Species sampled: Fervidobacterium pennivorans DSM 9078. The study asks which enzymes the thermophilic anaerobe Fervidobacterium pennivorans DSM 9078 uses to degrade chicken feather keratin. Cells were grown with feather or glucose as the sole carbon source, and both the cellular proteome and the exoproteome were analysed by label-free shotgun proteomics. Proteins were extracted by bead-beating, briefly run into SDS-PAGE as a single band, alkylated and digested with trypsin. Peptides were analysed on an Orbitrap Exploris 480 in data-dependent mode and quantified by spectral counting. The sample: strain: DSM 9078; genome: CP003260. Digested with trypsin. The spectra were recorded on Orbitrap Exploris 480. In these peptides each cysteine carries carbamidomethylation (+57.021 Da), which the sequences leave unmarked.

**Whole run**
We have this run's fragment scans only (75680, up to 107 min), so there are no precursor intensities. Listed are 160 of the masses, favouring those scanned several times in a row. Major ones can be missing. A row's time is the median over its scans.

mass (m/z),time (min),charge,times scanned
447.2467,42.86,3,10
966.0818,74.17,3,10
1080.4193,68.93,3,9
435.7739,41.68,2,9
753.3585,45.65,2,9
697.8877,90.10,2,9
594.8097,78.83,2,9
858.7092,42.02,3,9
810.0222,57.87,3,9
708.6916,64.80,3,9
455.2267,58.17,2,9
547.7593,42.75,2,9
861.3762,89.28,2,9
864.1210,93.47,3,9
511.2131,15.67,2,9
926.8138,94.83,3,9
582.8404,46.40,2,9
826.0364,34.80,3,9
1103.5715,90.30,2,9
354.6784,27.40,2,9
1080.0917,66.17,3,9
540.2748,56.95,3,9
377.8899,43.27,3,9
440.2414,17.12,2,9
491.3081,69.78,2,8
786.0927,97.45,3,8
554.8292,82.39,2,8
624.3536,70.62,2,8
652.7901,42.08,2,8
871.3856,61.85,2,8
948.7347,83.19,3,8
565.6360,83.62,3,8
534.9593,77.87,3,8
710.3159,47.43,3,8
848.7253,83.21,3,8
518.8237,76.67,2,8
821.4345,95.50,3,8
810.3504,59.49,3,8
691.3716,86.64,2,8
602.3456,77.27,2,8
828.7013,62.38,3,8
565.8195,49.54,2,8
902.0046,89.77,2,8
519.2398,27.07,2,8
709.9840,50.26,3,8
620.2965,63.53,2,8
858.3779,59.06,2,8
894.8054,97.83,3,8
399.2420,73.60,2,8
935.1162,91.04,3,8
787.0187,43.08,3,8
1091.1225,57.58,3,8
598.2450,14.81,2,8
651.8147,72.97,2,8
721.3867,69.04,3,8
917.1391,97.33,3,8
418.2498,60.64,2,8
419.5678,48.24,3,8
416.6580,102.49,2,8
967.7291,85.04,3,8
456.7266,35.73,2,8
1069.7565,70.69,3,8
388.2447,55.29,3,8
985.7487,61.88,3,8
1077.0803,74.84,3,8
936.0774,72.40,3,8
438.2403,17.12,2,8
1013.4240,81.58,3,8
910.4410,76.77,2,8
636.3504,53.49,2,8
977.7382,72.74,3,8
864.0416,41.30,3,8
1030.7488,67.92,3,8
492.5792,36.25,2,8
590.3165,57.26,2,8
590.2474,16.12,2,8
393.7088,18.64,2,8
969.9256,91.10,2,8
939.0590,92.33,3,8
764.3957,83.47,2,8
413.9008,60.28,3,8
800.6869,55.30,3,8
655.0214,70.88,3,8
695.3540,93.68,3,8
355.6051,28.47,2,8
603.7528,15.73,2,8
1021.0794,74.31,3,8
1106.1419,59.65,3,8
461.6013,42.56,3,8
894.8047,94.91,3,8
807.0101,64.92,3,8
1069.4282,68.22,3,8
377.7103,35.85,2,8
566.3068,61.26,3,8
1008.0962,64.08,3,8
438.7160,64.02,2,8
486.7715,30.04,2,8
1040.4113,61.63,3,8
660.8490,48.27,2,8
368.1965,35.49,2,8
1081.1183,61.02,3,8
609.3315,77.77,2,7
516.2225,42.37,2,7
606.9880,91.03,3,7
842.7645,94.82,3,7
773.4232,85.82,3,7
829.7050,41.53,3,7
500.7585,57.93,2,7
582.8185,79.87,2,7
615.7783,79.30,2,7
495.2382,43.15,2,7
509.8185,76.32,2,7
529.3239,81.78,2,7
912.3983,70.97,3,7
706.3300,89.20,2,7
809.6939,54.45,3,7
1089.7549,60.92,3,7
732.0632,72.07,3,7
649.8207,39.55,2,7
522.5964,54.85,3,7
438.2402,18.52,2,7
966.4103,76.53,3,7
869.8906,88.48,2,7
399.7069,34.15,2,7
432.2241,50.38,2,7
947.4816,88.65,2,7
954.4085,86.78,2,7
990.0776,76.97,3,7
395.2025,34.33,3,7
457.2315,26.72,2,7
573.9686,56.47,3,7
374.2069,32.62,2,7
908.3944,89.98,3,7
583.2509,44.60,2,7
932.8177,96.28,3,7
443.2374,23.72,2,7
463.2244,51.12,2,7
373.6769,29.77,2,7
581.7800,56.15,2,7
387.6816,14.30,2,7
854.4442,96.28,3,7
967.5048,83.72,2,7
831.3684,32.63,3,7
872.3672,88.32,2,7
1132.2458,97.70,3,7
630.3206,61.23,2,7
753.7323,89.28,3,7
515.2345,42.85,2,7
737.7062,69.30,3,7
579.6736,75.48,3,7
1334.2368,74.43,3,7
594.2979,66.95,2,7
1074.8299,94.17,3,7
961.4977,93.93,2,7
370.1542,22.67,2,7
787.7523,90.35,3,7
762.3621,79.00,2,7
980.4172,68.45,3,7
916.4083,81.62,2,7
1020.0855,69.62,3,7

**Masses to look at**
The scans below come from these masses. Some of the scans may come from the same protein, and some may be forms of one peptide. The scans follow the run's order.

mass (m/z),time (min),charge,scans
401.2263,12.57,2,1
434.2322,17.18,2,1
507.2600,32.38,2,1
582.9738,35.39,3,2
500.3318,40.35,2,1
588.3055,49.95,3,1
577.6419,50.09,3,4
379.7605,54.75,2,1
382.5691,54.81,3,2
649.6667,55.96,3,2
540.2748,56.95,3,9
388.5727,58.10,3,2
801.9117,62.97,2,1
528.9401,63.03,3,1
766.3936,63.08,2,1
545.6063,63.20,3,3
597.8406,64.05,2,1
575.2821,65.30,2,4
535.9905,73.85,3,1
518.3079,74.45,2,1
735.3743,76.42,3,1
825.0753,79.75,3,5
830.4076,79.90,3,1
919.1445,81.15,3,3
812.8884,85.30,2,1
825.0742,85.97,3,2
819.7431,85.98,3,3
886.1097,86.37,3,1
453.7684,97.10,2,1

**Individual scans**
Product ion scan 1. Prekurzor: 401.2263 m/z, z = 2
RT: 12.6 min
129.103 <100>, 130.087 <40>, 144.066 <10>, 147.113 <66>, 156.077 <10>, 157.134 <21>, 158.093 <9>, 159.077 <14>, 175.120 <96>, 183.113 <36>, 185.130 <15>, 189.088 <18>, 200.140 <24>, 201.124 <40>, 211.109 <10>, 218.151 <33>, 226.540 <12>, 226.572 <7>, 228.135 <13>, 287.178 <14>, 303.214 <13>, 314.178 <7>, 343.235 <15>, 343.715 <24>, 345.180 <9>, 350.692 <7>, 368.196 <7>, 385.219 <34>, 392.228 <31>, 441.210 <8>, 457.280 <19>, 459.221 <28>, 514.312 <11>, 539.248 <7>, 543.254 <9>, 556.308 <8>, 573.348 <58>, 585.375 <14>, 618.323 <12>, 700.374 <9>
Fragment ions: y1 147.113; y3 343.235; y4 457.280; y5 585.375; y6(2+) 343.715; b3 345.180; b4 459.221; y1-H2O 129.103; y1-NH3 130.087; b4-H2O 441.210; b5-NH3 539.248; a2 189.088; precursor-H2O(2+) 392.228
Candidate: DTKNPVK
Match probability: 0.99
Protein: ABC-type dipeptide transport system, periplasmic component (Ferpe_1462, H9UDD8)

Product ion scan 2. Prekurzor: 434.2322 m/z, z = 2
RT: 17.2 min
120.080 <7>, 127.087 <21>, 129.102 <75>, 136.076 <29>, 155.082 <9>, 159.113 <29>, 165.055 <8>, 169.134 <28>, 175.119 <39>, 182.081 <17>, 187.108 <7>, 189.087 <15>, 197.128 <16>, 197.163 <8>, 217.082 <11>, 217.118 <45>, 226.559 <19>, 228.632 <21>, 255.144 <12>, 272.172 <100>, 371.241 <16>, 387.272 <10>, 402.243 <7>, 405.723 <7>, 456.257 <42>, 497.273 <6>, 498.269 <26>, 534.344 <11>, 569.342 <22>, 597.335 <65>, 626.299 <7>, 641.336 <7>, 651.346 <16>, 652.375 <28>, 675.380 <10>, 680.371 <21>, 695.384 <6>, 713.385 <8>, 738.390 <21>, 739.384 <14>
Fragment ions: y2 217.118; y7 713.385; y8(2+) 405.723; b2 155.082; b7 651.346; a2 127.087
Candidate: GPDGKPVPT
Match probability: 0.50
Protein: ABC-type dipeptide transport system, periplasmic component (Ferpe_1462, H9UDD8), if the peptide is right

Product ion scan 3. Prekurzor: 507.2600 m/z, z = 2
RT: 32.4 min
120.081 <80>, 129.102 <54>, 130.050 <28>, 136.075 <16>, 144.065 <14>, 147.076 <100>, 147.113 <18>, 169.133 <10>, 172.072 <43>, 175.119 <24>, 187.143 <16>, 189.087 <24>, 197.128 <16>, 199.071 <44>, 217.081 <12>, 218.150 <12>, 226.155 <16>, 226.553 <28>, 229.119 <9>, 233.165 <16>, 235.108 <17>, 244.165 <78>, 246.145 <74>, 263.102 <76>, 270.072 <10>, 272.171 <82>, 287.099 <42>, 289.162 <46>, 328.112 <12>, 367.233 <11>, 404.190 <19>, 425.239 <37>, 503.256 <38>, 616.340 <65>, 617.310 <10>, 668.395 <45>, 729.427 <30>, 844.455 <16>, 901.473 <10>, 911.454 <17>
Fragment ions: y1 147.113; y2 244.165; y6 668.395; b2 217.081; y1-H2O 129.102; y2-H2O 226.155; b2-H2O 199.071; b3-H2O 328.112; a2 189.087
Candidate: DTEPVIDPK
Match probability: 0.99
Protein: ABC-type dipeptide transport system, periplasmic component (Ferpe_1462, H9UDD8)

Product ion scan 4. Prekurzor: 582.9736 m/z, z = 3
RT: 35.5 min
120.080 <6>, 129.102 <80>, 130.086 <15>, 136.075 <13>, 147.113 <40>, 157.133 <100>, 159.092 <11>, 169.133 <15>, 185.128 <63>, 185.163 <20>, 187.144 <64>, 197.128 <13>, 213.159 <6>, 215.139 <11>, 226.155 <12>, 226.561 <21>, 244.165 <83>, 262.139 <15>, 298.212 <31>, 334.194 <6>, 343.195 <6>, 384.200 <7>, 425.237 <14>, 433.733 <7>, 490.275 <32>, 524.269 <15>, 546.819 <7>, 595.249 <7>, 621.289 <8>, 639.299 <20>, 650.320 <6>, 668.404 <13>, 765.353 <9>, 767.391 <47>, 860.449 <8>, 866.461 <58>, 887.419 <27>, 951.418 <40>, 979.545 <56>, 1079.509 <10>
Fragment ions: y1 147.113; y2 244.165; y6 668.404; b9 1079.509; y1-H2O 129.102; y1-NH3 130.086; y2-H2O 226.155; b3-H2O(2+) 120.080; imm(W) 159.092
Candidate: KAGFKW[+15.9949]DTEPVIDPK
Match probability: 0.35
Protein: ABC-type dipeptide transport system, periplasmic component (Ferpe_1462, H9UDD8), if the peptide is right

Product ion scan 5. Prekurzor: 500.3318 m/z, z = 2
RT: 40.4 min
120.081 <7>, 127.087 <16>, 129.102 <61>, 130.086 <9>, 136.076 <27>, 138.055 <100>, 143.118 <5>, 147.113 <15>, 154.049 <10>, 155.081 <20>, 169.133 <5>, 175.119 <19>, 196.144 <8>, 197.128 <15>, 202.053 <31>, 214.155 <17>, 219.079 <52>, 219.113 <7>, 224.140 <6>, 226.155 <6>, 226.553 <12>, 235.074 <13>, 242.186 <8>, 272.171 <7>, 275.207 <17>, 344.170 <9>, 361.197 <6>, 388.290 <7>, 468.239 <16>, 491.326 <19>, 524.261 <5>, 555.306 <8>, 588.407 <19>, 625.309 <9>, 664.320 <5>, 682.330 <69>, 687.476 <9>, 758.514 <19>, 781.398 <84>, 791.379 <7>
Fragment ions: y1 147.113; y2 275.207; y3 388.290; y5 588.407; y6 687.476; y7 758.514; y1-H2O 129.102; y1-NH3 130.086; b2-H2O 224.140; a2 214.155; precursor-H2O(2+) 491.326
Candidate: QLAVSLLKK
Match probability: 0.99
Protein: ABC-type dipeptide transport system, periplasmic component (Ferpe_1462, H9UDD8)

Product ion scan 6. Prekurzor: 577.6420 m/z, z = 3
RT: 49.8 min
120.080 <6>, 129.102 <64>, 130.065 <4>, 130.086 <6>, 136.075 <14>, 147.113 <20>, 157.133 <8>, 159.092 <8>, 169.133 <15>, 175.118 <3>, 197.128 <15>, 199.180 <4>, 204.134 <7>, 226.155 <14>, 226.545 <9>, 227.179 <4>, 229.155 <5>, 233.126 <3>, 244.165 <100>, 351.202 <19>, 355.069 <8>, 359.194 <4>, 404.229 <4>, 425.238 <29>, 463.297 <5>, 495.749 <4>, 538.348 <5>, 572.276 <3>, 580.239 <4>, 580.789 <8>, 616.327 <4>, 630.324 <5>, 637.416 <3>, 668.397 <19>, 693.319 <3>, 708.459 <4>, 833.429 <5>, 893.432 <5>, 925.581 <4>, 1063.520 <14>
Against scan 3, the neutral mass is about 717.40 Da heavier. The peaks in common include that scan's y1, y2 and y6.
Fragment ions: y1 147.113; y2 244.165; y3 359.194; y6 668.397; b4 404.229; b7 833.429; b9 1063.520; b10(2+) 580.789; b11(2+) 630.324; y1-H2O 129.102; y1-NH3 130.086; y2-H2O 226.155; b3-H2O(2+) 120.080; b10-NH3(2+) 572.276; int(PV-CO) 169.133; int(PV) 197.128; int(PVID) 425.238; imm(W) 159.092
Candidate: KAGFKWDTEPVIDPK
Match probability: 0.99
Protein: ABC-type dipeptide transport system, periplasmic component (Ferpe_1462, H9UDD8)

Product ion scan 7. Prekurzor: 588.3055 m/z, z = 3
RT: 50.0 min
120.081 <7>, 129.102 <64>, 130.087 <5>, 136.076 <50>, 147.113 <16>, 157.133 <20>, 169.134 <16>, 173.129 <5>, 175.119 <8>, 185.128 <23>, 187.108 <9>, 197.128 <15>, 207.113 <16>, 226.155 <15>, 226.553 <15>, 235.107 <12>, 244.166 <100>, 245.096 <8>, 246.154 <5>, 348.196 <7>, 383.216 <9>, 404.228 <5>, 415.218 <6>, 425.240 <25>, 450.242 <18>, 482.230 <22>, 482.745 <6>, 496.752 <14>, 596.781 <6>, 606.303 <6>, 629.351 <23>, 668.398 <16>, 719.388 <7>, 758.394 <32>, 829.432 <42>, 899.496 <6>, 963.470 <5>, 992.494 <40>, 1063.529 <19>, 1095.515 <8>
Fragment ions: no ion series assigned
Candidate: unknown

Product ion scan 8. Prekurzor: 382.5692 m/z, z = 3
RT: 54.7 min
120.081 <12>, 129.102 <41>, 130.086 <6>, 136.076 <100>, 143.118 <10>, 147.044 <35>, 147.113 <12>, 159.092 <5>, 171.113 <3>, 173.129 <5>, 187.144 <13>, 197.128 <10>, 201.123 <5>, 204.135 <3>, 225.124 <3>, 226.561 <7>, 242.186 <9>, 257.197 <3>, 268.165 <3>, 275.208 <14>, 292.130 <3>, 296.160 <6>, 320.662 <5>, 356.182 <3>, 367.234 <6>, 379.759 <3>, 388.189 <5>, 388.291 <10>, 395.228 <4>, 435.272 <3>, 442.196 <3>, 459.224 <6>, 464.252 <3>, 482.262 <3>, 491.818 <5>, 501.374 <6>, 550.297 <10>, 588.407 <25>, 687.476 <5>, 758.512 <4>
Relative to scan 5, this peptide measures about 146.04 Da heavier. The peaks in common include that scan's y1, y2, y3, y5, y6 and y7.
Fragment ions: y1 147.113; y2 275.208; y3 388.291; y4 501.374; y5 588.407; y6 687.476; y7 758.512; y7(2+) 379.759; y9(2+) 491.818; b3 388.189; b4 459.224; y1-H2O 129.102; y1-NH3 130.086; y2-H2O 257.197; b4-NH3 442.196; int(AV-CO) 143.118; int(AV) 171.113; int(SL-CO) 173.129; int(Q[-17.0265]L-CO) 197.128; int(SL) 201.123; int(Q[-17.0265]L) 225.124; int(LK) 242.186; int(Q[-17.0265]LA) 296.160; int(Q[-17.0265]LAV) 395.228; imm(Y) 136.076
Candidate: YQ[-17.0265]LAVSLLKK
Match probability: 0.60
Protein: ABC-type dipeptide transport system, periplasmic component (Ferpe_1462, H9UDD8), if the peptide is right

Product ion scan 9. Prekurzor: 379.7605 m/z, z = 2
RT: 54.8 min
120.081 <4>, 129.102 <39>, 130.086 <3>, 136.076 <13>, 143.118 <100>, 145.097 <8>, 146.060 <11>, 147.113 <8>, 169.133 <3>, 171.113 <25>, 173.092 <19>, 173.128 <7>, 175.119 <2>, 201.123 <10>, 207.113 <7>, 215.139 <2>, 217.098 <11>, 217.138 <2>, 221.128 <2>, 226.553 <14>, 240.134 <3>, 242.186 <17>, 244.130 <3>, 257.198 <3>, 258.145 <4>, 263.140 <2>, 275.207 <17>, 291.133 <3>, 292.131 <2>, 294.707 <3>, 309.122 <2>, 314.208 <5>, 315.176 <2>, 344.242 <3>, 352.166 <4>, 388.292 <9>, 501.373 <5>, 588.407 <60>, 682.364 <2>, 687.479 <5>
Relative to scan 5, the neutral mass is about 241.14 Da lighter. Shared peaks include scan 5's y1, y2, y3, y5 and y6.
Fragment ions: y1 147.113; y2 275.207; y3 388.292; y4 501.373; y5 588.407; y5(2+) 294.707; y6 687.479; y6(2+) 344.242; b2 171.113; b3 258.145; y1-H2O 129.102; y1-NH3 130.086; y2-H2O 257.198; b3-H2O 240.134; a2 143.118; int(SL-CO) 173.128; int(SL) 201.123; int(LK) 242.186; int(SLL) 314.208
Candidate: AVSLLKK
Match probability: 0.99
Protein: ABC-type dipeptide transport system, periplasmic component (Ferpe_1462, H9UDD8)

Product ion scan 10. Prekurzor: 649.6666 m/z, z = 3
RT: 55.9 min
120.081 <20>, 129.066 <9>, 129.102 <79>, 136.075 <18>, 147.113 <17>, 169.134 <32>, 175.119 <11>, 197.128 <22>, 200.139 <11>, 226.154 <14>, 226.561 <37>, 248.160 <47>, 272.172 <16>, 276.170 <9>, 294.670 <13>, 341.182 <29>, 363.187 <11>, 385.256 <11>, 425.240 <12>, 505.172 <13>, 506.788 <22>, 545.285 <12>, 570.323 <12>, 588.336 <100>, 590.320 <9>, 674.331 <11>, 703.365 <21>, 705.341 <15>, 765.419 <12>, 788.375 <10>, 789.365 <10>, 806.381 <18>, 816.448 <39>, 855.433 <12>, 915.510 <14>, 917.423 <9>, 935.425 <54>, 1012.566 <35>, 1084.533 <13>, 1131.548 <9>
Fragment ions: y1 147.113; y2 248.160; y3 363.187; y5 588.336; y5(2+) 294.670; y6 703.365; y7 816.448; y8 915.510; y9 1012.566; y9(2+) 506.788; b2 129.066; b6 705.341; b7 806.381; b8 935.425; b10 1131.548; y1-H2O 129.102; y5-H2O 570.323; b7-H2O 788.375; b7-NH3 789.365; b8-H2O 917.423; int(PV-CO) 169.134; int(PV) 197.128; int(PK) 226.154; int(FK) 276.170; int(DPK) 341.182; int(PVID) 425.240; imm(F) 120.081
Candidate: AGFKWDTEPVIDPKDTK
Match probability: 0.99
Protein: ABC-type dipeptide transport system, periplasmic component (Ferpe_1462, H9UDD8)

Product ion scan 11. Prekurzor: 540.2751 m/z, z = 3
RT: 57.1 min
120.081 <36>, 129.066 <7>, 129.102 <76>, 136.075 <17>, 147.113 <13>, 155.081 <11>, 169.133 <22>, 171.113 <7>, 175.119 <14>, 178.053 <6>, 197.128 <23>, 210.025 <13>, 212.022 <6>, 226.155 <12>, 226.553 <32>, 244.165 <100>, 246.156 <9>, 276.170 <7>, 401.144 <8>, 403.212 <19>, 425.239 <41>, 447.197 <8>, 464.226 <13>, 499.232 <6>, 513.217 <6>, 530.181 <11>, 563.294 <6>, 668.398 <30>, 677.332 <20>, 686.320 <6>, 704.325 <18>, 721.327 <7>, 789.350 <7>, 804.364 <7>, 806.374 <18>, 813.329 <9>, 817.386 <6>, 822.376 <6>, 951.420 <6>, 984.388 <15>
Fragment ions: y1 147.113; y2 244.165; y6 668.398; b2 129.066; b6 721.327; b7 822.376; b8 951.420; y1-H2O 129.102; y2-H2O 226.155; b7-H2O 804.364; int(PVID) 425.239; imm(F) 120.081
Candidate: AGFKW[+15.9949]DTEPVIDPK
Match probability: 0.35
Protein: ABC-type dipeptide transport system, periplasmic component (Ferpe_1462, H9UDD8), if the peptide is right

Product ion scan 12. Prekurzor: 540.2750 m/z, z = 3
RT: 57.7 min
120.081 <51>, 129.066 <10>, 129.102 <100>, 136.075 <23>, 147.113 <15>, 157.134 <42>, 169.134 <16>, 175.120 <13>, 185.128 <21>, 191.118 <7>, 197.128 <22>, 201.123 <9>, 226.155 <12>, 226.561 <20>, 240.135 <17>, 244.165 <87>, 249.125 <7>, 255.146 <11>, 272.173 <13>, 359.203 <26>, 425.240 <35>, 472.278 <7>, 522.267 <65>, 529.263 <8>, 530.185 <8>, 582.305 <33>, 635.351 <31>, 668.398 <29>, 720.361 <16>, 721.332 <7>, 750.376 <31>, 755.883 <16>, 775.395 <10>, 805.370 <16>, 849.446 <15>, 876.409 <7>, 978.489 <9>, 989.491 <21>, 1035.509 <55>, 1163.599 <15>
Fragment ions: y1 147.113; y2 244.165; y4 472.278; y6 668.398; b2 129.066; b6 721.332; y1-H2O 129.102; y2-H2O 226.155; int(PVID) 425.240; imm(F) 120.081
Candidate: AGFKW[+15.9949]DTEPVIDPK
Match probability: 0.35
Protein: ABC-type dipeptide transport system, periplasmic component (Ferpe_1462, H9UDD8), if the peptide is right

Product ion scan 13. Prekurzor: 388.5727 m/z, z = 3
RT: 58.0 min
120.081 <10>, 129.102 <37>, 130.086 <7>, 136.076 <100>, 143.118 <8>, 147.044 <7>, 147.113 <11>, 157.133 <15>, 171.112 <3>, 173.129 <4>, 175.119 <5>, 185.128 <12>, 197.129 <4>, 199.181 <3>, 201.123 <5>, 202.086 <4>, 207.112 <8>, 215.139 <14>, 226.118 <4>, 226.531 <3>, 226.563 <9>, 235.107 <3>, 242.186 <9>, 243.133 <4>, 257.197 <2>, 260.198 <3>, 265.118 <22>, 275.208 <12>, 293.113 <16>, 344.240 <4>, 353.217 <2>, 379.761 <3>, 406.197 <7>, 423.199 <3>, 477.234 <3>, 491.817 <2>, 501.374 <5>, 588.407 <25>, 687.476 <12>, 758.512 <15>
Relative to scan 5, this peptide measures about 164.05 Da heavier. The peaks in common include that scan's y1, y2, y5, y6 and y7.
Fragment ions: y1 147.113; y2 275.208; y4 501.374; y5 588.407; y6 687.476; y6(2+) 344.240; y7 758.512; y7(2+) 379.761; b2 293.113; b3 406.197; b4 477.234; y1-H2O 129.102; y1-NH3 130.086; y2-H2O 257.197; y9-H2O(2+) 491.817; a2 265.118; int(AV-CO) 143.118; int(LA-CO) 157.133; int(AV) 171.112; int(SL-CO) 173.129; int(LA) 185.128; int(SL) 201.123; int(Q[+0.9840]L-CO) 215.139; int(LK) 242.186; int(Q[+0.9840]L) 243.133; imm(Y) 136.076
Candidate: YQ[+0.9840]LAVSLLKK
Match probability: 0.98
Protein: ABC-type dipeptide transport system, periplasmic component (Ferpe_1462, H9UDD8)

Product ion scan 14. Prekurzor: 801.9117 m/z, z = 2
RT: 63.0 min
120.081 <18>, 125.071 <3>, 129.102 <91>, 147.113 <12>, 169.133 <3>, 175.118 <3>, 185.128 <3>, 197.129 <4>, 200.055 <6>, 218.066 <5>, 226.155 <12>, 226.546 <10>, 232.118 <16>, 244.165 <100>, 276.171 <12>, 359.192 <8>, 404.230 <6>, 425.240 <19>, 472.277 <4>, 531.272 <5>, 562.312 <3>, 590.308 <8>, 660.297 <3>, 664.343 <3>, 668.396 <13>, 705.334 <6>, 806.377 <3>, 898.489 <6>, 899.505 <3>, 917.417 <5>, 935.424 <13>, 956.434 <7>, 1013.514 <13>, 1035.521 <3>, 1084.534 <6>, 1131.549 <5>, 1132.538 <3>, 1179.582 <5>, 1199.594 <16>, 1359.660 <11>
Relative to scan 6, the neutral mass is about 128.10 Da lighter. The peaks in common include scan 6's y1, y2, y3 and y6. Shifted by that mass: that scan's b7 to 705.334 (b6 here), b9 to 935.424 (b8 here).
Fragment ions: y1 147.113; y2 244.165; y3 359.192; y4 472.277; y6 668.396; y8 898.489; y9 1013.514; y10 1199.594; y11(2+) 664.343; b4 404.230; b5 590.308; b6 705.334; b7 806.377; b8 935.424; b10 1131.549; b12 1359.660; y1-H2O 129.102; y2-H2O 226.155; b8-H2O 917.417; a5 562.312; int(PV-CO) 169.133; int(PV) 197.129; int(FK) 276.171; int(PVID) 425.240; imm(F) 120.081
Candidate: AGFKWDTEPVIDPK
Match probability: 0.99
Protein: ABC-type dipeptide transport system, periplasmic component (Ferpe_1462, H9UDD8)

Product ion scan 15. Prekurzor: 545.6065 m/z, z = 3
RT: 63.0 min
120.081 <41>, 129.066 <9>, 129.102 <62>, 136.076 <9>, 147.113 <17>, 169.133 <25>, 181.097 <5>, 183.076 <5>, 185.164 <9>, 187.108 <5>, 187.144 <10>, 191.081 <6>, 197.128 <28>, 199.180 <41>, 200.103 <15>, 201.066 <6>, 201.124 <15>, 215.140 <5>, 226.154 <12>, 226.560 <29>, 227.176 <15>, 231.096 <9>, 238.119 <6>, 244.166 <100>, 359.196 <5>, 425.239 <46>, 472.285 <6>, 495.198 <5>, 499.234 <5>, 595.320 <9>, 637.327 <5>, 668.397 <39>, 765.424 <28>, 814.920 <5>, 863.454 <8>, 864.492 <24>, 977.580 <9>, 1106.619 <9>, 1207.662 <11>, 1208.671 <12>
Fragment ions: y1 147.113; y2 244.166; y3 359.196; y6 668.397; b2 129.066; y1-H2O 129.102; y2-H2O 226.154; int(PVID) 425.239; imm(F) 120.081
Candidate: AGFKW[+31.9898]DTEPVIDPK
Match probability: 0.35
Protein: ABC-type dipeptide transport system, periplasmic component (Ferpe_1462, H9UDD8), if the peptide is right

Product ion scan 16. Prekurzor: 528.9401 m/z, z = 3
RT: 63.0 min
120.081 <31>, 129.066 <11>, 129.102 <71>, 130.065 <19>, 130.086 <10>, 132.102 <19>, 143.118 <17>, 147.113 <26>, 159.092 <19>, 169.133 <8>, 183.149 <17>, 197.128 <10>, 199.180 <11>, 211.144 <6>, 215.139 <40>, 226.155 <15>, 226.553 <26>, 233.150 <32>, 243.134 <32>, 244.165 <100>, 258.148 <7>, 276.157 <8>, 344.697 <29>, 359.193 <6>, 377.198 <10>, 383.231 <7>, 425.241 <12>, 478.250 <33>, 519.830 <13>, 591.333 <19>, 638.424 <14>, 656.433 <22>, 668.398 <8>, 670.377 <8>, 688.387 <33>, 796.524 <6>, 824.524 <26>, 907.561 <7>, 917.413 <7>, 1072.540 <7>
Fragment ions: y1 147.113; y2 244.165; y3 359.193; y6 668.398; b2 129.066; b8 917.413; y1-H2O 129.102; y1-NH3 130.086; y2-H2O 226.155; int(PVID) 425.241; imm(F) 120.081; imm(W) 159.092
Candidate: AGFKWDT[-18.0106]EPVIDPK
Match probability: 0.15
Lower-ranked matches: AGFKWD[-18.0106]TEPVIDPK (prob. 0.10); AGFKWDTE[-18.0106]PVIDPK (prob. 0.10)
Localization is not certain.
Protein: ABC-type dipeptide transport system, periplasmic component (Ferpe_1462, H9UDD8), if the peptide is right

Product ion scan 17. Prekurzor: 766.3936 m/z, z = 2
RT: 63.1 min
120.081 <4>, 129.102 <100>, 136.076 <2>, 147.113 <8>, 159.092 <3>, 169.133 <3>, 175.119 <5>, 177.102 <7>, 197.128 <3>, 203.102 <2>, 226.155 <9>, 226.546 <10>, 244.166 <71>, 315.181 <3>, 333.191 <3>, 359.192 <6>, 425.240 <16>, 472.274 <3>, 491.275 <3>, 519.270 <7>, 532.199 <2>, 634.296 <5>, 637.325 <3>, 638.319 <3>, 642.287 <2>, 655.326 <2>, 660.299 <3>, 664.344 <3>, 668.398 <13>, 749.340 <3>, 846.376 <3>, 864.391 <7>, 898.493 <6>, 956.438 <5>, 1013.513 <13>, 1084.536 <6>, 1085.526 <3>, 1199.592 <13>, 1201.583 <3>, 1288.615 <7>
Against scan 14, this peptide measures about 71.04 Da lighter. Recurring here: that scan's y2, y3, y4, y6, y8, y9, y10 and y11(2+). Moved by the same mass: that scan's b4 to 333.191 (b3 here), b5 to 519.270 (b4 here), b6 to 634.296 (b5 here), b8 to 864.391 (b7 here), b12 to 1288.615 (b11 here).
Fragment ions: y1 147.113; y2 244.166; y3 359.192; y4 472.274; y6 668.398; y8 898.493; y9 1013.513; y10 1199.592; y11(2+) 664.344; b3 333.191; b4 519.270; b5 634.296; b7 864.391; b11 1288.615; y1-H2O 129.102; y2-H2O 226.155; b3-H2O 315.181; b7-H2O 846.376; a2 177.102; a4 491.275; int(PV-CO) 169.133; int(PV) 197.128; int(PVID) 425.240; int(WDTE) 532.199; imm(F) 120.081; imm(W) 159.092
Candidate: GFKWDTEPVIDPK
Match probability: 0.99
Protein: ABC-type dipeptide transport system, periplasmic component (Ferpe_1462, H9UDD8)

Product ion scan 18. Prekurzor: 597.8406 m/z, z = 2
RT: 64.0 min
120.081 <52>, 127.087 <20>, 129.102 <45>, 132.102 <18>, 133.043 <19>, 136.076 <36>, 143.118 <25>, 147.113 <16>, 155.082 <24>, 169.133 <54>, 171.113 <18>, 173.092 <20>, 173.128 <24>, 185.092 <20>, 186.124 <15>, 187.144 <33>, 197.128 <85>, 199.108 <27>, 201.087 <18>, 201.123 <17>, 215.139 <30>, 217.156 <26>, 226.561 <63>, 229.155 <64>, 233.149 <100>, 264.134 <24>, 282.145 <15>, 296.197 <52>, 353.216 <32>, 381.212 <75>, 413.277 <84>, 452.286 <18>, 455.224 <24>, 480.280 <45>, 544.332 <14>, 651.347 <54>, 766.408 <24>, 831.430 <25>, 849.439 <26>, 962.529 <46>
Fragment ions: y1 132.102; y2 233.149; y5 544.332; b2 155.082; b5 455.224; b7 651.347; b9 849.439; b10 962.529; y2-H2O 215.139; b9-H2O 831.430; a2 127.087
Candidate: GPDGKPVPTLTL
Match probability: 0.99
Protein: ABC-type dipeptide transport system, periplasmic component (Ferpe_1462, H9UDD8)

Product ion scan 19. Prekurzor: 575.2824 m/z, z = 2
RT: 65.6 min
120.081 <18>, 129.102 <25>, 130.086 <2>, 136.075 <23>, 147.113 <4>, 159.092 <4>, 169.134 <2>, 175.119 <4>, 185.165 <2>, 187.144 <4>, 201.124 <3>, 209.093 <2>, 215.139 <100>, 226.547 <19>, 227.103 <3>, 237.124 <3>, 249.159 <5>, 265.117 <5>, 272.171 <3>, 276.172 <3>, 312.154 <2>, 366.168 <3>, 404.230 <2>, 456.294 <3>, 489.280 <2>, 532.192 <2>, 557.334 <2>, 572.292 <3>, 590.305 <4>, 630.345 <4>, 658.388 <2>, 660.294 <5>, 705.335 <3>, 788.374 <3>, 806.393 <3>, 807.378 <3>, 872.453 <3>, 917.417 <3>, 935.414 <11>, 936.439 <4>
Compared with scan 14, this peptide measures about 453.26 Da lighter. The peaks in common include scan 14's b4, b5, b6, b7 and b8. Shifted by that mass: that scan's y6 to 215.139 (y2 here).
Fragment ions: y2 215.139; b4 404.230; b5 590.305; b6 705.335; b7 806.393; b8 935.414; b5-H2O 572.292; b7-H2O 788.374; b8-H2O 917.417; int(EP-H2O) 209.093; int(EP) 227.103; int(FK) 276.172; imm(F) 120.081; imm(W) 159.092
Candidate: AGFKWDTEPV
Match probability: 0.99
Protein: ABC-type dipeptide transport system, periplasmic component (Ferpe_1462, H9UDD8)

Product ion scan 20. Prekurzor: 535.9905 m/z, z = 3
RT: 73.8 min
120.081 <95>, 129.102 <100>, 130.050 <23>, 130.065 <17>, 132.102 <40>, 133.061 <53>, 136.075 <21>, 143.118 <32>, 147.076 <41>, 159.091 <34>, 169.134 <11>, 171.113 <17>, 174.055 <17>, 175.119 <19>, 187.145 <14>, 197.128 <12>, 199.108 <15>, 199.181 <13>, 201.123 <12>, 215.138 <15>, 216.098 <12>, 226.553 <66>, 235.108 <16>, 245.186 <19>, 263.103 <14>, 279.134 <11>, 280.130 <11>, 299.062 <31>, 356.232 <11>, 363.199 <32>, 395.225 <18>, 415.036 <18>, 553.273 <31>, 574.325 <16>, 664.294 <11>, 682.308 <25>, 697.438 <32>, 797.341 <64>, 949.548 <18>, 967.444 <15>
Fragment ions: y1 132.102; y2 245.186; b2 171.113; b4 356.232; b10 949.548; b12(2+) 574.325; a2 143.118
Candidate: GLKGPDGKPVPTLTLL
Match probability: 0.90
Protein: ABC-type dipeptide transport system, periplasmic component (Ferpe_1462, H9UDD8)

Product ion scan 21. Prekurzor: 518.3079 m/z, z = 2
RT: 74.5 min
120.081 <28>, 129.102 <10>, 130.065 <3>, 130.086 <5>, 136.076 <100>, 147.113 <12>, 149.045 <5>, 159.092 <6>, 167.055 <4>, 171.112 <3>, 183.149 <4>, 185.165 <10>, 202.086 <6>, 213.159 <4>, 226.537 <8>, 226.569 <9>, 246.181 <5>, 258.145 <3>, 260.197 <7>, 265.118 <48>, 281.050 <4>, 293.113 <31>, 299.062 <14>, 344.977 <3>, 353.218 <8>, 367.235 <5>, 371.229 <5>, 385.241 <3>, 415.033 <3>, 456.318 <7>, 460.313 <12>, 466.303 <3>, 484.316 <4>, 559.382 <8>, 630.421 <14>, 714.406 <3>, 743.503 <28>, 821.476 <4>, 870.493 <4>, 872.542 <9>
Against scan 13, the neutral mass is about 128.10 Da lighter. Recurring here: scan 13's b2 and y1. Moved by the same mass: that scan's y5 to 460.313 (y4 here), y6 to 559.382 (y5 here), y7 to 630.421 (y6 here).
Fragment ions: y1 147.113; y2 260.197; y4 460.313; y5 559.382; y6 630.421; y7 743.503; y8 872.542; b2 293.113; y1-H2O 129.102; y1-NH3 130.086; a2 265.118; int(AV) 171.112; int(AVS) 258.145; int(LAVS) 371.229; imm(Y) 136.076
Candidate: YQ[+0.9840]LAVSLLK
Match probability: 0.99
Protein: ABC-type dipeptide transport system, periplasmic component (Ferpe_1462, H9UDD8)

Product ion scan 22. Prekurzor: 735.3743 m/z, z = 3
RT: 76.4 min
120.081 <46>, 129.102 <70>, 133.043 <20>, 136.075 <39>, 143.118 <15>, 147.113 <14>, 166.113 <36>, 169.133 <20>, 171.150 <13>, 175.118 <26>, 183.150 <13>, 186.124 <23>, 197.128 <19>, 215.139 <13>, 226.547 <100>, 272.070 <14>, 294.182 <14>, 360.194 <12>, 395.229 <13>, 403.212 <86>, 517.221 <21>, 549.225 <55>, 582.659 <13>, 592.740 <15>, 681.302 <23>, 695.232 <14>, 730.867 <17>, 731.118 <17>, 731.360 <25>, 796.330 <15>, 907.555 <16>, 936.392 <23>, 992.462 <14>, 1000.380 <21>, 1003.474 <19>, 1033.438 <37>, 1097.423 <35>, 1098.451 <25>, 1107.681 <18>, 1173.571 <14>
Fragment ions: y1 175.118; y3 403.212; y5 681.302; y6 796.330; y8 1000.380; y9 1097.423; y9(2+) 549.225; y10(2+) 592.740; b2 186.124; b9 907.555; b11 1107.681; y8-CH4SO 936.392; y9-CH4SO 1033.438; y9-CH4SO(2+) 517.221; int(PVP) 294.182; int(PVPT) 395.229; int(PGM[+15.9949]DYD) 695.232; imm(Y) 136.075
Candidate: GKPVPTLTLLSPGM[+15.9949]DYDPMR
Match probability: 0.85
Protein: ABC-type dipeptide transport system, periplasmic component (Ferpe_1462, H9UDD8)

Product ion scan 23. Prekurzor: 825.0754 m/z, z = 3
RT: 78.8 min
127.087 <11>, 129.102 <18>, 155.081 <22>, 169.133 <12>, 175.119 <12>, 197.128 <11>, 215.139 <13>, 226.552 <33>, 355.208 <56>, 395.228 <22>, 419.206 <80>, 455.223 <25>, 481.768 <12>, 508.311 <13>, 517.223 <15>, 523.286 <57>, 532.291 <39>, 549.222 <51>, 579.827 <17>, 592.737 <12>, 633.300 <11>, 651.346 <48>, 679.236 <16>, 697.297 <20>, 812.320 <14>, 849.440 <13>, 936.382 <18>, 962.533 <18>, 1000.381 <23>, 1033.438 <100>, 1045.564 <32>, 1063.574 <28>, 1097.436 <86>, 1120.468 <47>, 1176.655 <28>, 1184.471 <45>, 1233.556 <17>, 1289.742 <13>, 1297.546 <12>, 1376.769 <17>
Relative to scan 22, this peptide measures about 269.10 Da heavier. The peaks in common include that scan's y1, y8, y9, y9(2+) and y10(2+). Shifted by that mass: that scan's b2 to 455.223 (b5 here), b9 to 1176.655 (b12 here), b11 to 1376.769 (b14 here).
Fragment ions: y1 175.119; y3 419.206; y5 697.297; y6 812.320; y8 1000.381; y9 1097.436; y9(2+) 549.222; y10 1184.471; y10(2+) 592.737; y11 1297.546; b2 155.081; b5 455.223; b7 651.346; b9 849.440; b10 962.533; b10(2+) 481.768; b11 1063.574; b11(2+) 532.291; b12 1176.655; b13 1289.742; b14 1376.769; y3-CH4SO 355.208; y5-CH4SO 633.300; y8-CH4SO 936.382; y9-CH4SO 1033.438; y9-CH4SO(2+) 517.223; y10-CH4SO 1120.468; y11-CH4SO 1233.556; b11-H2O 1045.564; b11-H2O(2+) 523.286; b12-H2O(2+) 579.827; a2 127.087; int(PV-CO) 169.133; int(PV) 197.128; int(TL) 215.139; int(PVPT) 395.228; int(PVPTL) 508.311; int(PGMDYD) 679.236
Candidate: GPDGKPVPTLTLLSPGMDYDPM[+15.9949]R
Match probability: 0.99
Protein: ABC-type dipeptide transport system, periplasmic component (Ferpe_1462, H9UDD8)

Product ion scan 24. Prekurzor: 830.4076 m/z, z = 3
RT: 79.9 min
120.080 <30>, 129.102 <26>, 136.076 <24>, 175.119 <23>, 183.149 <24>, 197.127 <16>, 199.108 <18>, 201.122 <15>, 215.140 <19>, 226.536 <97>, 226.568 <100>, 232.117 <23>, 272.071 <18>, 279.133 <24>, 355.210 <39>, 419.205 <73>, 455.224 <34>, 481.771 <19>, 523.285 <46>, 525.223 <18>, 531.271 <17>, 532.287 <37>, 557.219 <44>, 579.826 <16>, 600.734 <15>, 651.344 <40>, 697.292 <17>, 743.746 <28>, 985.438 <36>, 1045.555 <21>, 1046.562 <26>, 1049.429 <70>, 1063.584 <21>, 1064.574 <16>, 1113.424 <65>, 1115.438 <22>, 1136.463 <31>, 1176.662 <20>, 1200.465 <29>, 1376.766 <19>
Relative to scan 23, the neutral mass is about 16.00 Da heavier. The peaks in common include scan 23's b10(2+), b11, b11(2+), b12, b14, y1, y3 and y5. Shifted by that mass, divided by the ion's charge: that scan's y9 to 1113.424, y9(2+) to 557.219, y10 to 1200.465, y10(2+) to 600.734.
Fragment ions: y1 175.119; y3 419.205; y5 697.292; y9 1113.424; y9(2+) 557.219; y10 1200.465; y10(2+) 600.734; b5 455.224; b7 651.344; b10(2+) 481.771; b11 1063.584; b11(2+) 532.287; b12 1176.662; b14 1376.766; y3-CH4SO 355.210; y9-CH4SO 1049.429; y9-CH4SO(2+) 525.223; y10-CH4SO 1136.463; b11-H2O 1045.555; b11-NH3 1046.562; b11-H2O(2+) 523.285; b12-H2O(2+) 579.826; int(PV) 197.127; int(PT) 199.108; int(LS) 201.122; int(TL) 215.140; imm(Y) 136.076
Candidate: GPDGKPVPTLTLLSPGM[+15.9949]DYDPM[+15.9949]R
Match probability: 0.90
Protein: ABC-type dipeptide transport system, periplasmic component (Ferpe_1462, H9UDD8)

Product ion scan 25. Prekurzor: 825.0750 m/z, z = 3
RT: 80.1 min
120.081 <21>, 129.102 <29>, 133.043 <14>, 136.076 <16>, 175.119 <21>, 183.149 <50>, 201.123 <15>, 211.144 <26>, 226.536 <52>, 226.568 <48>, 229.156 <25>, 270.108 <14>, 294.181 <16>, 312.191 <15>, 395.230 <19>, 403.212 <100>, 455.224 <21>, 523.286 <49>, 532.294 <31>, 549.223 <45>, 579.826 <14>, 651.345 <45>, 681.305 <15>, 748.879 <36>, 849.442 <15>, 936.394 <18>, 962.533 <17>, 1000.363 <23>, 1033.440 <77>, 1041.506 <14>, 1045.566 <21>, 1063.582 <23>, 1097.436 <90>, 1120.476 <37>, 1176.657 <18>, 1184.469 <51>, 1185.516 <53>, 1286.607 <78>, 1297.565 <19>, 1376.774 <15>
The same precursor as scan 23. A modification may sit on another residue here, which would move the fragments between the two sites. The peaks in common include scan 23's b11(2+), b12, b14, y1, y9, y9(2+), y10 and y11.
Fragment ions: y1 175.119; y3 403.212; y5 681.305; y9 1097.436; y9(2+) 549.223; y10 1184.469; y11 1297.565; b3 270.108; b5 455.224; b7 651.345; b9 849.442; b10 962.533; b11 1063.582; b11(2+) 532.294; b12 1176.657; b14 1376.774; y9-CH4SO 1033.440; y10-CH4SO 1120.476; b11-H2O 1045.566; b11-H2O(2+) 523.286; b12-H2O(2+) 579.826; int(LS) 201.123; int(PVP) 294.181; int(PTL) 312.191; int(PVPT) 395.230; imm(Y) 136.076
Candidate: GPDGKPVPTLTLLSPGM[+15.9949]DYDPMR
Match probability: 0.99
Protein: ABC-type dipeptide transport system, periplasmic component (Ferpe_1462, H9UDD8)

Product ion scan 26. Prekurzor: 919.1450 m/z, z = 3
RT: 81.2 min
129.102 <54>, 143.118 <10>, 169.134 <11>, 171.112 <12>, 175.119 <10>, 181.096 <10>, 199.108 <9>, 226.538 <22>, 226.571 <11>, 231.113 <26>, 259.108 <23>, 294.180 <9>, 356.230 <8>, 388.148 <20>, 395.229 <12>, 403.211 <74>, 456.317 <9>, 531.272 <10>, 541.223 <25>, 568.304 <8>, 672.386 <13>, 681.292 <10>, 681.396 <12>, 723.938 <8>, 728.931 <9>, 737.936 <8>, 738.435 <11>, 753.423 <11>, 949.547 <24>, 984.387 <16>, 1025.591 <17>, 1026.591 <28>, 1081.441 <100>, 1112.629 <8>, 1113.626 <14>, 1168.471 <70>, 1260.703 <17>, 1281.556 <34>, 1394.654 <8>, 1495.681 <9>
Compared with scan 20, this peptide measures about 1149.46 Da heavier. Recurring here: that scan's b2, b4 and b10. Shifted by that mass: that scan's y1 to 1281.556 (y11 here), y2 to 1394.654 (y12 here).
Fragment ions: y1 175.119; y3 403.211; y5 681.292; y8 984.387; y9 1081.441; y9(2+) 541.223; y10 1168.471; y11 1281.556; y12 1394.654; y13 1495.681; b2 171.112; b4 356.230; b6 568.304; b8 753.423; b10 949.547; b14(2+) 681.396; b15(2+) 737.936; b14-H2O(2+) 672.386; b15-H2O(2+) 728.931; a2 143.118; int(PT-H2O) 181.096; int(PT) 199.108; int(PVP) 294.180; int(PVPT) 395.229; b15(2+) 13C 738.435
Candidate: GLKGPDGKPVPTLTLLSPGMDYDPMR
Match probability: 0.99
Protein: ABC-type dipeptide transport system, periplasmic component (Ferpe_1462, H9UDD8)

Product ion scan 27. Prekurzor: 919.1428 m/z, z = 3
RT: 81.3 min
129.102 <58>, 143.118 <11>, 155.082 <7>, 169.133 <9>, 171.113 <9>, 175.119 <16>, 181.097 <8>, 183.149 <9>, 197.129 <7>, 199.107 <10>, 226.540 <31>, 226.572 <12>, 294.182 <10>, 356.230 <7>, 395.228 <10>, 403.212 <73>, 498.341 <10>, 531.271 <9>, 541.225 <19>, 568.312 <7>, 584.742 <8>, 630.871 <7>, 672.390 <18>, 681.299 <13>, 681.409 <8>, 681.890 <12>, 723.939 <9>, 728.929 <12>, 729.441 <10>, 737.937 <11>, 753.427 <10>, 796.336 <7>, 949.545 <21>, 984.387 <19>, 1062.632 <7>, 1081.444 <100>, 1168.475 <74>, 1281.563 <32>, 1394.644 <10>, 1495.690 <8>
Same precursor as scan 26 and at about the same time. The peaks in common include scan 26's y5, y8, y9, y9(2+), y10, y11, y12 and y13.
Fragment ions: y1 175.119; y3 403.212; y5 681.299; y6 796.336; y8 984.387; y9 1081.444; y9(2+) 541.225; y10 1168.475; y10(2+) 584.742; y11 1281.563; y12 1394.644; y13 1495.690; b2 171.113; b4 356.230; b6 568.312; b8 753.427; b10 949.545; b13(2+) 630.871; b15(2+) 737.937; b14-H2O(2+) 672.390; b15-H2O(2+) 728.929; a2 143.118; int(GP) 155.082; int(PV-CO) 169.133; int(PT-H2O) 181.097; int(PV) 197.129; int(PT) 199.107; int(PVP) 294.182; int(PVPT) 395.228
Candidate: GLKGPDGKPVPTLTLLSPGMDYDPMR
Match probability: 0.99
Protein: ABC-type dipeptide transport system, periplasmic component (Ferpe_1462, H9UDD8)

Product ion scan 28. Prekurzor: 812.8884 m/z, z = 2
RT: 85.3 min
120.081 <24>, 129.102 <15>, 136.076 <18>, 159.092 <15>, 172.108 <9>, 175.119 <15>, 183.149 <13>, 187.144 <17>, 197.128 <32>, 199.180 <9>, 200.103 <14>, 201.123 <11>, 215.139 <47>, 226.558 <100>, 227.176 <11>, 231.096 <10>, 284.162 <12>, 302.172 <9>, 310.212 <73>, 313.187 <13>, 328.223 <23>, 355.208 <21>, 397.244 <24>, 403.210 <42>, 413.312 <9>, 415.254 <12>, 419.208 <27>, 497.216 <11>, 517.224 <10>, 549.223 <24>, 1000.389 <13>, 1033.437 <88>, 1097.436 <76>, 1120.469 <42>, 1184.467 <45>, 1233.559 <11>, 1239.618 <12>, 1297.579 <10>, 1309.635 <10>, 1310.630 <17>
Against scan 22, the neutral mass is about 579.34 Da lighter. The peaks in common include that scan's y1, y3, y8, y9 and y9(2+). Shifted by that mass: scan 22's b9 to 328.223 (b3 here).
Fragment ions: y1 175.119; y3 403.210; y8 1000.389; y9 1097.436; y9(2+) 549.223; y10 1184.467; b2 215.139; b3 328.223; y9-CH4SO 1033.437; y9-CH4SO(2+) 517.224; y10-CH4SO 1120.469; y11-CH4SO 1233.559; b2-H2O 197.128; b3-H2O 310.212; a2 187.144; int(LL-CO) 199.180; int(LS) 201.123; int(LL) 227.176; int(TLLS) 415.254; imm(Y) 136.076
Candidate: LTLLSPGM[+15.9949]DYDPMR
Match probability: 0.85
Lower-ranked matches: LTLLSPGMDYDPM[+15.9949]R (prob. 0.15)
Localization is not certain.
Protein: ABC-type dipeptide transport system, periplasmic component (Ferpe_1462, H9UDD8)

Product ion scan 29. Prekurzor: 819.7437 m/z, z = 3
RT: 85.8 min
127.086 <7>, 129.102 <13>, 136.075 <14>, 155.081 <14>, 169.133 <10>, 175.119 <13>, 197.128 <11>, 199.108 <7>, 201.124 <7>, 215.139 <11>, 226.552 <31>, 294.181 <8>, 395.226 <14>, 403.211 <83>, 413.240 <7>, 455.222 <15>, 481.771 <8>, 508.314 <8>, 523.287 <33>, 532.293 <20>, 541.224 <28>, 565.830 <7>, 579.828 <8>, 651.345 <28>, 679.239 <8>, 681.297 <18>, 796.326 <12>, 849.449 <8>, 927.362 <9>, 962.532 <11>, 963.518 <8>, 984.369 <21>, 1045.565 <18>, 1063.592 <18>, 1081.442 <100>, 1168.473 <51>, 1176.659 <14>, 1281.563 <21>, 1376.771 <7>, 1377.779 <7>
Relative to scan 25, the neutral mass is about 15.99 Da lighter. Recurring here: scan 25's b10, b11, b11(2+), b12, b14, y1, y3 and y5. Shifted by that mass, divided by the ion's charge: that scan's y9 to 1081.442, y9(2+) to 541.224, y10 to 1168.473, y11 to 1281.563.
Fragment ions: y1 175.119; y3 403.211; y5 681.297; y6 796.326; y7 927.362; y9 1081.442; y9(2+) 541.224; y10 1168.473; y11 1281.563; b2 155.081; b5 455.222; b7 651.345; b9 849.449; b10 962.532; b10(2+) 481.771; b11 1063.592; b11(2+) 532.293; b12 1176.659; b14 1376.771; b11-H2O 1045.565; b11-H2O(2+) 523.287; b12-H2O(2+) 579.828; a2 127.086; int(PV-CO) 169.133; int(PV) 197.128; int(PT) 199.108; int(LS) 201.124; int(TL) 215.139; int(PVP) 294.181; int(PVPT) 395.226; int(PTLT) 413.240; int(PVPTL) 508.314; int(PGMDYD) 679.239; imm(Y) 136.075; b14 13C 1377.779
Candidate: GPDGKPVPTLTLLSPGMDYDPMR
Match probability: 0.99
Protein: ABC-type dipeptide transport system, periplasmic component (Ferpe_1462, H9UDD8)

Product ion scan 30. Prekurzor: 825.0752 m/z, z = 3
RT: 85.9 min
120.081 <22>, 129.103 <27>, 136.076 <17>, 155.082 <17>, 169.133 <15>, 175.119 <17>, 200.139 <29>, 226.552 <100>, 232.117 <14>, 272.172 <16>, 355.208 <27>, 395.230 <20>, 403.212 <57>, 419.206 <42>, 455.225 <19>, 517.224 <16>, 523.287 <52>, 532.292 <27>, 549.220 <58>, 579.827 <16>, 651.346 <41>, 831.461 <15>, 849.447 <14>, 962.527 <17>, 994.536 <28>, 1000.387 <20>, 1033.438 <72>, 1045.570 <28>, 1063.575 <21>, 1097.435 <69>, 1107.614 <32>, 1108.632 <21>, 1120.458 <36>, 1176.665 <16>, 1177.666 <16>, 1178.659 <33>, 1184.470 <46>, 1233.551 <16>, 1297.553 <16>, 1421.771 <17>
Same precursor as scan 23, but 7 min later. A modification may sit on another residue here, which would move the fragments between the two sites. The peaks in common include that scan's b11(2+), b12, y1, y8, y9, y9(2+), y10 and y11.
Fragment ions: y1 175.119; y3 403.212; y8 1000.387; y9 1097.435; y9(2+) 549.220; y10 1184.470; y11 1297.553; b2 155.082; b5 455.225; b7 651.346; b9 849.447; b10 962.527; b11 1063.575; b11(2+) 532.292; b12 1176.665; y9-CH4SO 1033.438; y9-CH4SO(2+) 517.224; y11-CH4SO 1233.551; b11-H2O 1045.570; b11-H2O(2+) 523.287; b12-H2O(2+) 579.827; int(PVPT) 395.230; imm(Y) 136.076; b12 13C 1177.666
Candidate: GPDGKPVPTLTLLSPGM[+15.9949]DYDPMR
Match probability: 0.65
Lower-ranked matches: GPDGKPVPTLTLLSPGMDYDPM[+15.9949]R (prob. 0.35)
Localization is not certain.
Protein: ABC-type dipeptide transport system, periplasmic component (Ferpe_1462, H9UDD8)

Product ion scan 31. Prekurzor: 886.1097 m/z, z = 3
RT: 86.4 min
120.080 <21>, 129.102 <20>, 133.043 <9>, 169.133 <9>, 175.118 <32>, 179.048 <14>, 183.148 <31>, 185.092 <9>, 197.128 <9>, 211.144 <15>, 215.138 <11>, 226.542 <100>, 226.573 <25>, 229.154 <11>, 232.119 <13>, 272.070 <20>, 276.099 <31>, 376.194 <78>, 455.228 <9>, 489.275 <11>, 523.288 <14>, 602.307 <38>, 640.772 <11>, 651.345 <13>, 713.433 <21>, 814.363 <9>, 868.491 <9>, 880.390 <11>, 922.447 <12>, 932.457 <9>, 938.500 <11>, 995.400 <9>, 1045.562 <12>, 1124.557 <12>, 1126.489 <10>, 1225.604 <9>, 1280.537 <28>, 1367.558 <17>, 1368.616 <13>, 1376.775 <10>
Against scan 29, the neutral mass is about 199.10 Da heavier. Recurring here: that scan's b5, b7 and b14. Shifted by that mass, divided by the ion's charge: that scan's y3 to 602.307 (y5 here), y5 to 880.390 (y7 here), y9 to 1280.537 (y11 here), y9(2+) to 640.772 (y11(2+) here), y10 to 1367.558 (y12 here).
Fragment ions: y5 602.307; y7 880.390; y11 1280.537; y11(2+) 640.772; y12 1367.558; b5 455.228; b7 651.345; b14 1376.775; b11-H2O 1045.562; b11-H2O(2+) 523.288
Candidate: GPDGKPVPTLTLLSPGMDYDPMRAQ
Match probability: 0.90
Protein: ABC-type dipeptide transport system, periplasmic component (Ferpe_1462, H9UDD8)

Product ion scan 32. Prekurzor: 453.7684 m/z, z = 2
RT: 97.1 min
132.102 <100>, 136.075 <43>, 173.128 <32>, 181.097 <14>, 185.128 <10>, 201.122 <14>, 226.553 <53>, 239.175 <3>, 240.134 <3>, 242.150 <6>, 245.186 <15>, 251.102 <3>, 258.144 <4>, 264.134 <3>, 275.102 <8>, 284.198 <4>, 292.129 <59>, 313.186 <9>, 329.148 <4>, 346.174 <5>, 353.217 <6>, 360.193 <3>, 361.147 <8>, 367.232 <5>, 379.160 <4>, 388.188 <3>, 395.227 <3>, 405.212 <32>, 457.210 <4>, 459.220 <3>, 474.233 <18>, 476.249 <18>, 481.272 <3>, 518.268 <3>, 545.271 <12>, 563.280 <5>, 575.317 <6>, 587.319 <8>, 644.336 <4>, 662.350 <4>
Fragment ions: y1 132.102; y2 245.186; b2 292.129; b3 405.212; b4 476.249; b5 575.317; b6 662.350; b2-NH3 275.102; b3-NH3 388.188; b4-NH3 459.220; b6-H2O 644.336; a2 264.134; int(SL-CO) 173.128; int(LA) 185.128; int(SL) 201.122; int(AVS-H2O) 240.134; int(QL) 242.150; int(AVS) 258.144; int(LAV) 284.198; int(QLA) 313.186; imm(Y) 136.075
Candidate: YQLAVSLL
Match probability: 0.99
Protein: ABC-type dipeptide transport system, periplasmic component (Ferpe_1462, H9UDD8)

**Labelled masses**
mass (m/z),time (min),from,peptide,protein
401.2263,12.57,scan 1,DTKNPVK,"ABC-type dipeptide transport system, periplasmic component (H9UDD8)"
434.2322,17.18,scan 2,GPDGKPVPT (uncertain),"ABC-type dipeptide transport system, periplasmic component (H9UDD8), if the peptide is right"
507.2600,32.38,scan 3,DTEPVIDPK,"ABC-type dipeptide transport system, periplasmic component (H9UDD8)"
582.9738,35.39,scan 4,KAGFKW[+15.9949]DTEPVIDPK (only a guess),"ABC-type dipeptide transport system, periplasmic component (H9UDD8), if the peptide is right"
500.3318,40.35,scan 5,QLAVSLLKK,"ABC-type dipeptide transport system, periplasmic component (H9UDD8)"
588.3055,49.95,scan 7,unknown,-
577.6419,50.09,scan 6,KAGFKWDTEPVIDPK,"ABC-type dipeptide transport system, periplasmic component (H9UDD8)"
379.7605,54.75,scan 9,AVSLLKK,"ABC-type dipeptide transport system, periplasmic component (H9UDD8)"
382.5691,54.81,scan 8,YQ[-17.0265]LAVSLLKK (uncertain),"ABC-type dipeptide transport system, periplasmic component (H9UDD8), if the peptide is right"
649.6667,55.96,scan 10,AGFKWDTEPVIDPKDTK,"ABC-type dipeptide transport system, periplasmic component (H9UDD8)"
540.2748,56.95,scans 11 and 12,AGFKW[+15.9949]DTEPVIDPK (only a guess),"ABC-type dipeptide transport system, periplasmic component (H9UDD8), if the peptide is right"
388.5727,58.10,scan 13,YQ[+0.9840]LAVSLLKK,"ABC-type dipeptide transport system, periplasmic component (H9UDD8)"
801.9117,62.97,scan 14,AGFKWDTEPVIDPK,"ABC-type dipeptide transport system, periplasmic component (H9UDD8)"
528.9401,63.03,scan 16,AGFKWDT[-18.0106]EPVIDPK (only a guess),"ABC-type dipeptide transport system, periplasmic component (H9UDD8), if the peptide is right"
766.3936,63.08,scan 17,GFKWDTEPVIDPK,"ABC-type dipeptide transport system, periplasmic component (H9UDD8)"
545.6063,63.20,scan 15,AGFKW[+31.9898]DTEPVIDPK (only a guess),"ABC-type dipeptide transport system, periplasmic component (H9UDD8), if the peptide is right"
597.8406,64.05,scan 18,GPDGKPVPTLTL,"ABC-type dipeptide transport system, periplasmic component (H9UDD8)"
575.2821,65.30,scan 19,AGFKWDTEPV,"ABC-type dipeptide transport system, periplasmic component (H9UDD8)"
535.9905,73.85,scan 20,GLKGPDGKPVPTLTLL,"ABC-type dipeptide transport system, periplasmic component (H9UDD8)"
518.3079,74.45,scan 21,YQ[+0.9840]LAVSLLK,"ABC-type dipeptide transport system, periplasmic component (H9UDD8)"
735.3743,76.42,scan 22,GKPVPTLTLLSPGM[+15.9949]DYDPMR,"ABC-type dipeptide transport system, periplasmic component (H9UDD8)"
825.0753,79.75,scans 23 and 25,GPDGKPVPTLTLLSPGMDYDPM[+15.9949]R,"ABC-type dipeptide transport system, periplasmic component (H9UDD8)"
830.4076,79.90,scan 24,GPDGKPVPTLTLLSPGM[+15.9949]DYDPM[+15.9949]R,"ABC-type dipeptide transport system, periplasmic component (H9UDD8)"
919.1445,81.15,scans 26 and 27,GLKGPDGKPVPTLTLLSPGMDYDPMR,"ABC-type dipeptide transport system, periplasmic component (H9UDD8)"
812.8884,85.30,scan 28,LTLLSPGM[+15.9949]DYDPMR (site uncertain),"ABC-type dipeptide transport system, periplasmic component (H9UDD8)"
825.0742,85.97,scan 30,GPDGKPVPTLTLLSPGM[+15.9949]DYDPMR (site uncertain),"ABC-type dipeptide transport system, periplasmic component (H9UDD8)"
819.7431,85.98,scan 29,GPDGKPVPTLTLLSPGMDYDPMR,"ABC-type dipeptide transport system, periplasmic component (H9UDD8)"
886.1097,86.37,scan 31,GPDGKPVPTLTLLSPGMDYDPMRAQ,"ABC-type dipeptide transport system, periplasmic component (H9UDD8)"
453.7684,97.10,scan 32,YQLAVSLL,"ABC-type dipeptide transport system, periplasmic component (H9UDD8)"

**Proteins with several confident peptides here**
- Scans 1, 3, 5, 6, 9, 10, 13, 14, 17, 18, 19, 20, 21, 22, 23, 24, 25, 26, 27, 28, 29, 30, 31 and 32: 19 peptides of ABC-type dipeptide transport system, periplasmic component (Ferpe_1462, H9UDD8). These scans cover residues 392-422 and 427-454 of its 604 residues. Scans 2, 4, 8, 11, 12, 15 and 16 may belong here too.